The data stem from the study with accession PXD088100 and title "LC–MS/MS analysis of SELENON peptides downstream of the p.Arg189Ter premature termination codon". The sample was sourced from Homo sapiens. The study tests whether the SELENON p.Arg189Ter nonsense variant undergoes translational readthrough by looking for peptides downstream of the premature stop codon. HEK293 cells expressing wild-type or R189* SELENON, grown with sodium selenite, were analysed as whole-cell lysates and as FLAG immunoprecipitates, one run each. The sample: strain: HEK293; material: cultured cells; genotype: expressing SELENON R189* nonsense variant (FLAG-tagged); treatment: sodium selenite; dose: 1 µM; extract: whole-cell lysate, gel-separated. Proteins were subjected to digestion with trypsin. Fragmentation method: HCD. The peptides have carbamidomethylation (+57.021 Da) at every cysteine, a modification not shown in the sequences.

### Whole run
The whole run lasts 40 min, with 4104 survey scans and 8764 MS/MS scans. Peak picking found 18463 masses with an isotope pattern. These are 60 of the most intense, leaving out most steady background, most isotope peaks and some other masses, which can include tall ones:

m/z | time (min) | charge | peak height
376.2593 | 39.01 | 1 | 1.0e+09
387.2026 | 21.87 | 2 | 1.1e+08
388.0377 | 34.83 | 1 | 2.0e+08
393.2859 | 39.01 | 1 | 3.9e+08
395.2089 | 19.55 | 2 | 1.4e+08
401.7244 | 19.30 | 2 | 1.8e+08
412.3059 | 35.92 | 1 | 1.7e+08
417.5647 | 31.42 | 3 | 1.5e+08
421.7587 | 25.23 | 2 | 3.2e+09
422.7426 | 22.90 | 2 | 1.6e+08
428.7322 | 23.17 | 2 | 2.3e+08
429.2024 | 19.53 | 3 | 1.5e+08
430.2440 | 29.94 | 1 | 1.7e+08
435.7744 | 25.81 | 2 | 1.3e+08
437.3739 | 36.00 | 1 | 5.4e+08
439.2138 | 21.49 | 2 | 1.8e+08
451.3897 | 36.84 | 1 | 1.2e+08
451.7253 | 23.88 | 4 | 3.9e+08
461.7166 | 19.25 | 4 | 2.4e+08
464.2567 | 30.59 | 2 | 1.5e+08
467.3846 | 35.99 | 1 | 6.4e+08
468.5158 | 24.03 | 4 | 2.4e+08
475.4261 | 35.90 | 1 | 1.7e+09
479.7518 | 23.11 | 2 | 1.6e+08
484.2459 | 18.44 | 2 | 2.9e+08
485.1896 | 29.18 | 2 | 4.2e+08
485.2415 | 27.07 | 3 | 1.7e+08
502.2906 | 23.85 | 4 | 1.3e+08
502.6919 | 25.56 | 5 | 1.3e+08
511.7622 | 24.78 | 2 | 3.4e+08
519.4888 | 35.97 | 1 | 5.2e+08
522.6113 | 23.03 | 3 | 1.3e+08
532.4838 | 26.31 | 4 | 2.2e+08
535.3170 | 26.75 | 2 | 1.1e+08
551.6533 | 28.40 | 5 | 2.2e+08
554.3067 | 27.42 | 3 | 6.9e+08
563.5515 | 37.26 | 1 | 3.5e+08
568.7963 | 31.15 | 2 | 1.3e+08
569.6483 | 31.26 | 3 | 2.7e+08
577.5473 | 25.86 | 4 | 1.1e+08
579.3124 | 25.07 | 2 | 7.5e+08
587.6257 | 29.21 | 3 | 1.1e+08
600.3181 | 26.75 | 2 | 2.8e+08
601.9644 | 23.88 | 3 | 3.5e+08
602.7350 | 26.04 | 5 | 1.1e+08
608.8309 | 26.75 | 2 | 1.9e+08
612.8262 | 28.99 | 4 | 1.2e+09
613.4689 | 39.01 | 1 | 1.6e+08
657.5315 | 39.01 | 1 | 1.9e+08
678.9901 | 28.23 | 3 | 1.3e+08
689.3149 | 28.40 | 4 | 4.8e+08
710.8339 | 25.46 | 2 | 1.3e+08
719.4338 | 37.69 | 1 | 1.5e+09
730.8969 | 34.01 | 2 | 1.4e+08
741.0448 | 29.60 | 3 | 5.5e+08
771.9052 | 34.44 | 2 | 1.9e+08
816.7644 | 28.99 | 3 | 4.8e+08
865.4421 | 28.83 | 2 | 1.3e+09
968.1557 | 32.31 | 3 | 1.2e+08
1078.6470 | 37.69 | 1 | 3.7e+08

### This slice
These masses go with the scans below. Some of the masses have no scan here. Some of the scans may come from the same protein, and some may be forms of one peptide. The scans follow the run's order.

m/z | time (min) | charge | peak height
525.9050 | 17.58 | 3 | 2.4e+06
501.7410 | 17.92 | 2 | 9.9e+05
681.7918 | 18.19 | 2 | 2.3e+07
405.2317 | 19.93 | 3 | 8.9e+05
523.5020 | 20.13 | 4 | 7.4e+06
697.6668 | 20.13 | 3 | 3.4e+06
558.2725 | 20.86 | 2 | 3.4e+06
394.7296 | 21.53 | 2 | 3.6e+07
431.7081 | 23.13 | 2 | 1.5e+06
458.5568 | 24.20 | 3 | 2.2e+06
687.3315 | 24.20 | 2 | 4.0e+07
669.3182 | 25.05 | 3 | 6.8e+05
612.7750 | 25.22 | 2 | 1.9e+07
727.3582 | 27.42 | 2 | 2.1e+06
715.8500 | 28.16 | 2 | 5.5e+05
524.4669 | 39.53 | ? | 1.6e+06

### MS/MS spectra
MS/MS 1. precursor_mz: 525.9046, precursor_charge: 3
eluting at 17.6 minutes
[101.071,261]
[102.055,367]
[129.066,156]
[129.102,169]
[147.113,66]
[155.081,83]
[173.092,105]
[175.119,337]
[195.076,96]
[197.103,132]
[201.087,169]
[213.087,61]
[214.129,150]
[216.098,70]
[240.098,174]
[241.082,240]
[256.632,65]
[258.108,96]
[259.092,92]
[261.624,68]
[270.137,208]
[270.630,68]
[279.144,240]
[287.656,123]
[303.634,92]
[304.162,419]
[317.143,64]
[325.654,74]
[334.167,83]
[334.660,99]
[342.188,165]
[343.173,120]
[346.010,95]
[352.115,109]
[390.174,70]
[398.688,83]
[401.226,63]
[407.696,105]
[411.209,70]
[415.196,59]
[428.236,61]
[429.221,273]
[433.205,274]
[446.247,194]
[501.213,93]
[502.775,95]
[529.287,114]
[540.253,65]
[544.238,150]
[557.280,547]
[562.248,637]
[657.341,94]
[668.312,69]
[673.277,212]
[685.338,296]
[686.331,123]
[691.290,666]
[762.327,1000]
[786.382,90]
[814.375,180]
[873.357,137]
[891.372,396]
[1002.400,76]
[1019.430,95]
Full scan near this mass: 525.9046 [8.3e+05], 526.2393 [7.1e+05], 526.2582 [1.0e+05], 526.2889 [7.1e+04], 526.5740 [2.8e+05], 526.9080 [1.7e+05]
Candidate: GRQSQQEAEEEER
Estimated confidence: 0.99
From: Something about silencing protein 10 (UTP3, Q9NQZ2)
Peak identities: 175.12 -> y1+, 304.16 -> y2+, 433.21 -> y3+, 562.25 -> y4+, 691.29 -> y5+, 762.33 -> y6+, 891.37 -> y7+, 1019.43 -> y8+, 214.13 -> b2+, 342.19 -> b3+, 429.22 -> b4+, 557.28 -> b5+, 279.14 -> b5++, 685.34 -> b6+, 343.17 -> b6++, 814.38 -> b7+, 407.70 -> b7++, 415.20 -> y3-H2O+, 544.24 -> y4-H2O+, 673.28 -> y5-H2O+, 873.36 -> y7-H2O+, 1002.40 -> y8-NH3+, 501.21 -> y8-H2O++, 197.10 -> b2-NH3+, 411.21 -> b4-H2O+, 540.25 -> b5-NH3+, 270.14 -> b5-H2O++, 270.63 -> b5-NH3++, 668.31 -> b6-NH3+, 334.17 -> b6-H2O++, 334.66 -> b6-NH3++, 398.69 -> b7-H2O++, 401.23 -> a4+, 529.29 -> a5+, 657.34 -> a6+, 786.38 -> a7+, 173.09 -> int EA-CO, 201.09 -> int EA, 216.10 -> int QS, 240.10 -> int QE-H2O, 241.08 -> int EE-H2O, 258.11 -> int QE, 259.09 -> int EE, 101.07 -> imm. Q, 102.06 -> imm. E

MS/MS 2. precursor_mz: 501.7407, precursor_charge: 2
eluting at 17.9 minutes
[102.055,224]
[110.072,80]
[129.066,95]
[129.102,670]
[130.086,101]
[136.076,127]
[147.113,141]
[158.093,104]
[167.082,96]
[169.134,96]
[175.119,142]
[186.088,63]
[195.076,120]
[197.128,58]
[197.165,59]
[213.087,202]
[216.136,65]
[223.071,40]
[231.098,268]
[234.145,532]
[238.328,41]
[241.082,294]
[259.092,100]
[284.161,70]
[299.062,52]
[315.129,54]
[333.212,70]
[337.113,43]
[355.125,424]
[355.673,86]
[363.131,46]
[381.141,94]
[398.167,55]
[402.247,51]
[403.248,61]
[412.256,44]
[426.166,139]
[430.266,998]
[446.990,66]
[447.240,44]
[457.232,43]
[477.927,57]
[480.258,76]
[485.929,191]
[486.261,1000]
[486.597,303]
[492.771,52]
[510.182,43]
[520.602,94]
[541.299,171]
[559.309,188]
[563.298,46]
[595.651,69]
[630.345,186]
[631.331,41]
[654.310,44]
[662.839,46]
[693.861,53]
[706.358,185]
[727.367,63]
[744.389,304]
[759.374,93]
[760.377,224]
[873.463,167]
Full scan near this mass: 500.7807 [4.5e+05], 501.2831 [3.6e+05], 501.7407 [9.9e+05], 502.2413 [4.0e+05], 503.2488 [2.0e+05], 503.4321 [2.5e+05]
Candidate: EENAEPVSK
Estimated confidence: 0.99
From: FAS-associated factor 1 (FAF1, Q9UNN5)
Peak identities: 147.11 -> y1+, 234.15 -> y2+, 333.21 -> y3+, 430.27 -> y4+, 559.31 -> y5+, 630.35 -> y6+, 744.39 -> y7+, 259.09 -> b2+, 129.10 -> y1-H2O+, 130.09 -> y1-NH3+, 216.14 -> y2-H2O+, 412.26 -> y4-H2O+, 541.30 -> y5-H2O+, 727.37 -> y7-NH3+, 241.08 -> b2-H2O+, 355.13 -> b3-H2O+, 426.17 -> b4-H2O+, 102.06 -> a1+, 231.10 -> a2+, 158.09 -> int NA-CO, 169.13 -> int PV-CO, 186.09 -> int NA, 197.13 -> int PV, 284.16 -> int PVS, 315.13 -> int ENA

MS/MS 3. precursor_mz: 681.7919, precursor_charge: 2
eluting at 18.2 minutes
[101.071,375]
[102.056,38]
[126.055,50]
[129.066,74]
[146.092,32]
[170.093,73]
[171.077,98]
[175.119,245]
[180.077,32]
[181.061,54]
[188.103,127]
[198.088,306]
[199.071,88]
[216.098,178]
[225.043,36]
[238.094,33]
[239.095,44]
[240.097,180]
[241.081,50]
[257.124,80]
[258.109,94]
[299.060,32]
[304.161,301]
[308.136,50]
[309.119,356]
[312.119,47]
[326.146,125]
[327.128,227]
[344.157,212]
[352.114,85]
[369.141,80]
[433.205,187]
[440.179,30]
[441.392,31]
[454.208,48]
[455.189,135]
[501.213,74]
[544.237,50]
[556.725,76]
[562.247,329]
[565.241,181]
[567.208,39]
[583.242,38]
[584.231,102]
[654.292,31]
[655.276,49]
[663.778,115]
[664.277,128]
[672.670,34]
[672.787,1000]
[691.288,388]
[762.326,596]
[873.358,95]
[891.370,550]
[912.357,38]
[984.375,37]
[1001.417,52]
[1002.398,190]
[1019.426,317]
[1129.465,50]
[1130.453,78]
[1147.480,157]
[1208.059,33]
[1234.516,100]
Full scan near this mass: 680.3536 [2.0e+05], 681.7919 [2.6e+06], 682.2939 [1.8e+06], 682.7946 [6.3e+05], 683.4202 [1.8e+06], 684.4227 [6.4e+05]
Compared with scan 1, this peptide measures about 213.12 Da lighter. Shared peaks include that scan's y1+, y2+, y3+, y4+, y5+, y6+, y7+ and y8+. Moved by the same mass: scan 1's b4+ to 216.10 (b2+ here), b5+ to 344.16 (b3+ here).
Candidate: QSQQEAEEEER
Estimated confidence: 0.99
From: Something about silencing protein 10 (UTP3, Q9NQZ2)
Peak identities: 175.12 -> y1+, 304.16 -> y2+, 433.21 -> y3+, 562.25 -> y4+, 691.29 -> y5+, 762.33 -> y6+, 891.37 -> y7+, 1019.43 -> y8+, 1147.48 -> y9+, 1234.52 -> y10+, 216.10 -> b2+, 344.16 -> b3+, 544.24 -> y4-H2O+, 873.36 -> y7-H2O+, 1001.42 -> y8-H2O+, 1002.40 -> y8-NH3+, 501.21 -> y8-H2O++, 1129.47 -> y9-H2O+, 1130.45 -> y9-NH3+, 565.24 -> y9-H2O++, 198.09 -> b2-H2O+, 199.07 -> b2-NH3+, 326.15 -> b3-H2O+, 327.13 -> b3-NH3+, 454.21 -> b4-H2O+, 455.19 -> b4-NH3+, 583.24 -> b5-H2O+, 584.23 -> b5-NH3+, 101.07 -> a1+, 188.10 -> a2+, 672.79 -> precursor-H2O++, 240.10 -> int QE-H2O, 257.12 -> int QQ, 258.11 -> int QE, 102.06 -> imm. E

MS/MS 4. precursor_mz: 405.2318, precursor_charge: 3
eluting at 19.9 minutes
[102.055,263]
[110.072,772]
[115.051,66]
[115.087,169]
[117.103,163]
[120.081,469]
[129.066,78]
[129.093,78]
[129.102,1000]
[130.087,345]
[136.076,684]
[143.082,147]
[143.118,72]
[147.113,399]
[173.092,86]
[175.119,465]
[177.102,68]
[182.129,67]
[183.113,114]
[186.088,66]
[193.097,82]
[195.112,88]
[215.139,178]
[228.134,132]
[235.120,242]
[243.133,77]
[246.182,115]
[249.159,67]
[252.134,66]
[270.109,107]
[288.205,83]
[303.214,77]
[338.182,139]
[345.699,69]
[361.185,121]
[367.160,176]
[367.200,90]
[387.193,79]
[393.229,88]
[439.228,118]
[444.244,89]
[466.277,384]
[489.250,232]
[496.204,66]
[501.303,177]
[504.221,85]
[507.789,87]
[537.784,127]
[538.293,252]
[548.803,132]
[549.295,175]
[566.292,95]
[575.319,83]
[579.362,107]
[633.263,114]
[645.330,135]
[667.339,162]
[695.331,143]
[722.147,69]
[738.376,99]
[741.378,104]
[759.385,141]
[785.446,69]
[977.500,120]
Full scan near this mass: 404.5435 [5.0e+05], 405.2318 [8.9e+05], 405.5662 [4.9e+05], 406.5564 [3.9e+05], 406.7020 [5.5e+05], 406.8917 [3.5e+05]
Candidate: VQVKEEPSAVK
Estimated confidence: 0.95
From: Proliferation marker protein Ki-67 (MKI67, P46013)
Peak identities: 147.11 -> y1+, 246.18 -> y2+, 501.30 -> y5+, 759.39 -> y7+, 444.24 -> y8++, 228.13 -> b2+, 129.10 -> y1-H2O+, 130.09 -> y1-NH3+, 741.38 -> y7-H2O+, 548.80 -> y10-H2O++, 549.30 -> y10-NH3++, 102.06 -> imm. E
Probable co-eluting peptide: HPPGDEIYRK/3 at m/z 404.54, with 235.12 -> b2+, 303.21 -> y2+, 466.28 -> y3+, 504.22 -> b5+, 579.36 -> y4+, 633.26 -> b6+, 977.50 -> y8+

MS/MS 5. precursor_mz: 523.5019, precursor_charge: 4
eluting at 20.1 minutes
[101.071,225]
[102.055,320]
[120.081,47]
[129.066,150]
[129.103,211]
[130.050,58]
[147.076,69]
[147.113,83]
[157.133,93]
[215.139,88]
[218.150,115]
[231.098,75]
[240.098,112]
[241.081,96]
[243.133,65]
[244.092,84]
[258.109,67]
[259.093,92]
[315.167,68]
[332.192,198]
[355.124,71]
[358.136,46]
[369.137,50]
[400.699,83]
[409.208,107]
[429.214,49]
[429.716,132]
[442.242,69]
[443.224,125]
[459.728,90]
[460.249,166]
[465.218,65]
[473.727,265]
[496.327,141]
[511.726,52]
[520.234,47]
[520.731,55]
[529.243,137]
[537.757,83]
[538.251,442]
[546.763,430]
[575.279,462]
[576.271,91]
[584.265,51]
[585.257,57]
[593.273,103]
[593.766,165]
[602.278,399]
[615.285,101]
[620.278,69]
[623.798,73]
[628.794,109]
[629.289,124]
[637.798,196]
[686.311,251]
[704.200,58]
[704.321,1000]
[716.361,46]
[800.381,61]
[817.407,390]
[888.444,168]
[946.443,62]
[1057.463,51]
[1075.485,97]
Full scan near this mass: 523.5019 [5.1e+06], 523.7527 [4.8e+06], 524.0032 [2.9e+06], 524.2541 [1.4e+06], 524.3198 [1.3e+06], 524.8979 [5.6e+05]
Candidate: KKEENSTEEQALEDQNAK
Estimated confidence: 0.99
From: Something about silencing protein 10 (UTP3, Q9NQZ2)
Peak identities: 147.11 -> y1+, 218.15 -> y2+, 332.19 -> y3+, 460.25 -> y4+, 575.28 -> y5+, 704.32 -> y6+, 888.44 -> y8+, 129.10 -> b2++, 315.17 -> b5++, 716.36 -> b6+, 817.41 -> b7+, 409.21 -> b7++, 946.44 -> b8+, 473.73 -> b8++, 1075.49 -> b9+, 538.25 -> b9++, 602.28 -> b10++, 637.80 -> b11++, 442.24 -> y4-H2O+, 443.22 -> y4-NH3+, 686.31 -> y6-H2O+, 800.38 -> b7-NH3+, 465.22 -> b8-NH3++, 529.24 -> b9-H2O++, 593.27 -> b10-H2O++, 593.77 -> b10-NH3++, 628.79 -> b11-H2O++, 629.29 -> b11-NH3++, 215.14 -> int LE-CO, 231.10 -> int TE, 240.10 -> int EQ-H2O, 241.08 -> int EE-H2O, 243.13 -> int LE, 244.09 -> int EN, 258.11 -> int EQ, 259.09 -> int EE, 358.14 -> int DQN, 101.07 -> imm. Q, 102.06 -> imm. E

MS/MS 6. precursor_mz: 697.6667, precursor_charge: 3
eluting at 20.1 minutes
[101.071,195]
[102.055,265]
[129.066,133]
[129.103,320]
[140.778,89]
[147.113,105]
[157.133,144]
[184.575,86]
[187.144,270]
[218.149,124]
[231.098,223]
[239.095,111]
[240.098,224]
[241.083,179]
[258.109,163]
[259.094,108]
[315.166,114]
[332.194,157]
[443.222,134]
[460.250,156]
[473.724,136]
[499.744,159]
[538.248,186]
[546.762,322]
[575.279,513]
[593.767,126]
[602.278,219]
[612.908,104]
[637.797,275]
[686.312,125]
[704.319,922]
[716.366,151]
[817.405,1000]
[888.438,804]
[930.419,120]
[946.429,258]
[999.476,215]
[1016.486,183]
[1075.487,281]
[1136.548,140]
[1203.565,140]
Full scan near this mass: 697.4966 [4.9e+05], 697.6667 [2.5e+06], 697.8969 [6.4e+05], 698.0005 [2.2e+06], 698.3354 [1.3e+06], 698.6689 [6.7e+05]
The same neutral mass as scan 5, in a different charge state and at about the same time. Shared peaks include that scan's b11++, y1+, y2+, y3+, y4+, y5+, y6+ and y8+.
Candidate: KKEENSTEEQALEDQNAK
Estimated confidence: 0.99
From: Something about silencing protein 10 (UTP3, Q9NQZ2)
Peak identities: 147.11 -> y1+, 218.15 -> y2+, 332.19 -> y3+, 460.25 -> y4+, 575.28 -> y5+, 704.32 -> y6+, 888.44 -> y8+, 1016.49 -> y9+, 129.10 -> b2++, 315.17 -> b5++, 716.37 -> b6+, 817.41 -> b7+, 473.72 -> b8++, 1075.49 -> b9+, 538.25 -> b9++, 1203.57 -> b10+, 602.28 -> b10++, 637.80 -> b11++, 443.22 -> y4-NH3+, 686.31 -> y6-H2O+, 999.48 -> y9-NH3+, 499.74 -> y9-H2O++, 593.77 -> b10-NH3++, 231.10 -> int TE, 240.10 -> int EQ-H2O, 241.08 -> int EE-H2O, 258.11 -> int EQ, 259.09 -> int EE, 101.07 -> imm. Q, 102.06 -> imm. E

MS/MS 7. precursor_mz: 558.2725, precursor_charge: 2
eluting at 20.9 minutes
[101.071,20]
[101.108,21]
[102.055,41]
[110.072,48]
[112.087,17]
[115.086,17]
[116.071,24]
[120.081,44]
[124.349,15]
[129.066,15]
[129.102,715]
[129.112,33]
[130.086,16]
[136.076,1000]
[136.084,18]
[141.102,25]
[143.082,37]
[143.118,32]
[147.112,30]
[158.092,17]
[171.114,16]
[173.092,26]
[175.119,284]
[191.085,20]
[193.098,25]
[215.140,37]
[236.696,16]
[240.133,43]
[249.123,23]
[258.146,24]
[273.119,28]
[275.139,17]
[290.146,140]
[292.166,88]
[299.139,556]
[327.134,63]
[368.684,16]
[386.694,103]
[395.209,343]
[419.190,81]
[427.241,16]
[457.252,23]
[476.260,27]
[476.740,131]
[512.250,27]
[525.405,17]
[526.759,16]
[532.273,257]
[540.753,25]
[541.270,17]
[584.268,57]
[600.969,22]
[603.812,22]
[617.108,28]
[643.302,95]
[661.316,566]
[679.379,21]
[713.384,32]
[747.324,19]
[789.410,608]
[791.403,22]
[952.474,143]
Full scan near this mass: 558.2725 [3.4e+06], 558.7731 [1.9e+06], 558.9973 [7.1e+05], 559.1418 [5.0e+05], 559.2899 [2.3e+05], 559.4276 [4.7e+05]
Candidate: YYKEIEDR
Estimated confidence: 0.99
From: Something about silencing protein 10 (UTP3, Q9NQZ2)
Peak identities: 175.12 -> y1+, 290.15 -> y2+, 419.19 -> y3+, 532.27 -> y4+, 661.32 -> y5+, 789.41 -> y6+, 395.21 -> y6++, 952.47 -> y7+, 476.74 -> y7++, 327.13 -> b2+, 584.27 -> b4+, 158.09 -> y1-NH3+, 273.12 -> y2-NH3+, 643.30 -> y5-H2O+, 386.69 -> y6-NH3++, 299.14 -> a2+, 240.13 -> int KE-H2O, 258.15 -> int KE, 292.17 -> int YK, 101.11 -> imm. K, 102.06 -> imm. E, 112.09 -> imm. R-NH3, 129.11 -> imm. R, 136.08 -> imm. Y

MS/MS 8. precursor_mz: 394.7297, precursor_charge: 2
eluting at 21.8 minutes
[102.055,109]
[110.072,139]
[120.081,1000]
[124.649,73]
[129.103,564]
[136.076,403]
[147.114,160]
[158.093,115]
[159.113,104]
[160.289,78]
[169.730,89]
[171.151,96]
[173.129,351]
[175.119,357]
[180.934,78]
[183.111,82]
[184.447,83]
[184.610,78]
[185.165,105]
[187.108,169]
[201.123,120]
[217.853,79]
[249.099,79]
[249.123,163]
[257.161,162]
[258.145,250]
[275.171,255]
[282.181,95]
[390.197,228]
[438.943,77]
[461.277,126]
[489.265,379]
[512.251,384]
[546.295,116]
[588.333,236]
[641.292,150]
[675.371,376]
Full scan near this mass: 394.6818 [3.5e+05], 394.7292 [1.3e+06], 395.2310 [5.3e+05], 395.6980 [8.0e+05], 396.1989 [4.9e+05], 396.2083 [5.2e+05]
Candidate: LSVVDQK
Estimated confidence: 0.99
From: Something about silencing protein 10 (UTP3, Q9NQZ2)
Peak identities: 147.11 -> y1+, 275.17 -> y2+, 390.20 -> y3+, 489.27 -> y4+, 588.33 -> y5+, 675.37 -> y6+, 201.12 -> b2+, 129.10 -> y1-H2O+, 257.16 -> y2-H2O+, 258.15 -> y2-NH3+, 183.11 -> b2-H2O+, 282.18 -> b3-H2O+, 173.13 -> a2+

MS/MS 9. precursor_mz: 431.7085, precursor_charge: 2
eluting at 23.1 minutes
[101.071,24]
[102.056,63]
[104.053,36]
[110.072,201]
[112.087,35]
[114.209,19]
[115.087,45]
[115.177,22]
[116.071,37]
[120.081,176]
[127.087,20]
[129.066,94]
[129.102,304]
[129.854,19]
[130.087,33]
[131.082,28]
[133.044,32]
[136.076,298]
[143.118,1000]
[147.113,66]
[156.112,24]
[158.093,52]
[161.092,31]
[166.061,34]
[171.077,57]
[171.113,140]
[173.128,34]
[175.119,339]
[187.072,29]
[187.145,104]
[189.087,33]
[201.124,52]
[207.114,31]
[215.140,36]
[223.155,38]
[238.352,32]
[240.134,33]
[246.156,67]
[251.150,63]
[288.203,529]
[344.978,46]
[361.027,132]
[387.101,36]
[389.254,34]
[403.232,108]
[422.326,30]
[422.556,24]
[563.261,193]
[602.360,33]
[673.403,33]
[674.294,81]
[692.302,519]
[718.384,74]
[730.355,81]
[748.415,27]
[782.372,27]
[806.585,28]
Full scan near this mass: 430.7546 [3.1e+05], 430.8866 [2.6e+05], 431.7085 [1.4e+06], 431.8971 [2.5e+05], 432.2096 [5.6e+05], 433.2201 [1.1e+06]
Candidate: GIECDIR
Estimated confidence: 0.99
From: Proliferation marker protein Ki-67 (MKI67, P46013)
Peak identities: 175.12 -> y1+, 288.20 -> y2+, 403.23 -> y3+, 563.26 -> y4+, 692.30 -> y5+, 171.11 -> b2+, 158.09 -> y1-NH3+, 674.29 -> y5-H2O+, 143.12 -> a2+, 102.06 -> imm. E, 112.09 -> imm. R-NH3, 133.04 -> imm. C(cam)

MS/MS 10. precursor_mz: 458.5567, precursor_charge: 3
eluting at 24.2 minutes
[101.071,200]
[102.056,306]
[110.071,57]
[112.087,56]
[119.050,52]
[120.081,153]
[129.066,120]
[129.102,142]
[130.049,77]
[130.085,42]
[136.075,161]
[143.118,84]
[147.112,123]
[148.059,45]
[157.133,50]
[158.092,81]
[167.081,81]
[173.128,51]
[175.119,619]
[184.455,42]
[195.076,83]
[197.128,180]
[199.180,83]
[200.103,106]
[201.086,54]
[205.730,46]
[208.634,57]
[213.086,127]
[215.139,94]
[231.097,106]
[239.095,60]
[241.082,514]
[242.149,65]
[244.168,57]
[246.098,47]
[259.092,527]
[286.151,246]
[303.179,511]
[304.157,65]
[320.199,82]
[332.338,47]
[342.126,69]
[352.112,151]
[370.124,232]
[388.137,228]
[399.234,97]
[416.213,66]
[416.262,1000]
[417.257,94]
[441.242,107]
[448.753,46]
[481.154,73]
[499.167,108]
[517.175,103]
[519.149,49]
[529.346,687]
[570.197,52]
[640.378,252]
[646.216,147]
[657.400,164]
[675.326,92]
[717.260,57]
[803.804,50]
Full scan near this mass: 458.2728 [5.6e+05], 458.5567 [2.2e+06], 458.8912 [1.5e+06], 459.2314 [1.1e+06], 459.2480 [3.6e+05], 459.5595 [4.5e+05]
Candidate: EEEEEAQIIQR
Estimated confidence: 0.99
From: Something about silencing protein 10 (UTP3, Q9NQZ2)
Peak identities: 175.12 -> y1+, 303.18 -> y2+, 416.26 -> y3+, 208.63 -> y3++, 529.35 -> y4+, 657.40 -> y5+, 259.09 -> b2+, 388.14 -> b3+, 517.18 -> b4+, 646.22 -> b5+, 717.26 -> b6+, 158.09 -> y1-NH3+, 286.15 -> y2-NH3+, 399.23 -> y3-NH3+, 640.38 -> y5-NH3+, 241.08 -> b2-H2O+, 370.12 -> b3-H2O+, 499.17 -> b4-H2O+, 102.06 -> a1+, 231.10 -> a2+, 200.10 -> int AQ, 201.09 -> int EA, 242.15 -> int QI, 101.07 -> imm. Q, 112.09 -> imm. R-NH3

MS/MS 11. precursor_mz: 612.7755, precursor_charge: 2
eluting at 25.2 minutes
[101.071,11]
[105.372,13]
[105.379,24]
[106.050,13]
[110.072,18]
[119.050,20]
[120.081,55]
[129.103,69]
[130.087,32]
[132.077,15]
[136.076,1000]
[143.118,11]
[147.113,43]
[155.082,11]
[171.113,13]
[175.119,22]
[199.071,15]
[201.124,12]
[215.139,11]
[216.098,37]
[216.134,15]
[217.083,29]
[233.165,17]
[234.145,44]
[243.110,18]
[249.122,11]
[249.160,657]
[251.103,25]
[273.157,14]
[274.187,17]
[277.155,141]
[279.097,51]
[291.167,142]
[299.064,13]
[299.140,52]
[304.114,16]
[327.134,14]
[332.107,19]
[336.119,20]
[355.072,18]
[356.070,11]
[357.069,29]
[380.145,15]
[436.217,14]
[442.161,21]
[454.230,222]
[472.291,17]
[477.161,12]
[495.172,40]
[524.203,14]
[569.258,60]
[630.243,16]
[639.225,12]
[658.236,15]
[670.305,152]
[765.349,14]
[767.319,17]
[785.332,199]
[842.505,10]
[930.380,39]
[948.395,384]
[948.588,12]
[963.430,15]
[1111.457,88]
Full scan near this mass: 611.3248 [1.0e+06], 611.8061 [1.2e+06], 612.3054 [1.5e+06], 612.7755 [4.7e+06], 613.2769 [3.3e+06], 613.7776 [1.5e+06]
Candidate: LYYDTDYGSK
Estimated confidence: 0.99
From: Something about silencing protein 10 (UTP3, Q9NQZ2)
Peak identities: 147.11 -> y1+, 234.15 -> y2+, 291.17 -> y3+, 454.23 -> y4+, 569.26 -> y5+, 670.31 -> y6+, 785.33 -> y7+, 948.40 -> y8+, 1111.46 -> y9+, 277.16 -> b2+, 129.10 -> y1-H2O+, 130.09 -> y1-NH3+, 216.13 -> y2-H2O+, 273.16 -> y3-H2O+, 436.22 -> y4-H2O+, 767.32 -> y7-H2O+, 930.38 -> y8-H2O+, 249.16 -> a2+, 199.07 -> int DT-H2O, 217.08 -> int DT, 251.10 -> int YD-CO, 279.10 -> int YD, 299.14 -> int YY-CO, 327.13 -> int YY, 332.11 -> int DTD, 336.12 -> int DYG, 380.15 -> int YDT, 442.16 -> int YYD, 495.17 -> int YDTD, 136.08 -> imm. Y

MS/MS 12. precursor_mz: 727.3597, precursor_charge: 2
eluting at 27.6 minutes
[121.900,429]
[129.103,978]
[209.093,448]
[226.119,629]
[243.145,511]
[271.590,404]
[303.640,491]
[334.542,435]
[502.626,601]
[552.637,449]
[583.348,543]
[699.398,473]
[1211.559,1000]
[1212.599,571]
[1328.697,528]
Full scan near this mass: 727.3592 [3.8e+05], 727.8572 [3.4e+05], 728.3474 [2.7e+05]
Candidate: unknown

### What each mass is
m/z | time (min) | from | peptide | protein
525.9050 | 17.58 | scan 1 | GRQSQQEAEEEER | UTP3
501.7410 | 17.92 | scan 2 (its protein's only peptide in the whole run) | EENAEPVSK | FAF1 (rests on one peptide)
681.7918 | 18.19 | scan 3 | QSQQEAEEEER | UTP3
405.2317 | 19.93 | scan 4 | VQVKEEPSAVK | MKI67
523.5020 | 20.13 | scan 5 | KKEENSTEEQALEDQNAK | UTP3
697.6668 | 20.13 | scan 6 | KKEENSTEEQALEDQNAK | UTP3
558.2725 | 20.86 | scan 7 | YYKEIEDR | UTP3
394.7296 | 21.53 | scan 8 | LSVVDQK | UTP3
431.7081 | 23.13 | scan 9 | GIECDIR | MKI67
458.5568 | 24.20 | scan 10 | EEEEEAQIIQR | UTP3
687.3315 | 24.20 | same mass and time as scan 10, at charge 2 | EEEEEAQIIQR | UTP3
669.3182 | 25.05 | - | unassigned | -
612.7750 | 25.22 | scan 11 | LYYDTDYGSK | UTP3
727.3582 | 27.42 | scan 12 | unassigned | -
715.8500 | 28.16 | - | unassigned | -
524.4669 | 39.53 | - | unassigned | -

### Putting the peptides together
- Scans 1, 3, 5, 6, 7, 8, 10 and 11: 7 peptides of Something about silencing protein 10 (UTP3, Q9NQZ2). These scans cover residues 135-144, 147-170, 311-317, 378-385 and 391-408 of its 479 residues.
- Scans 4 and 9: 2 peptides of Proliferation marker protein Ki-67 (MKI67, P46013). These scans cover residues 32-38 and 2731-2741 of its 3256 residues.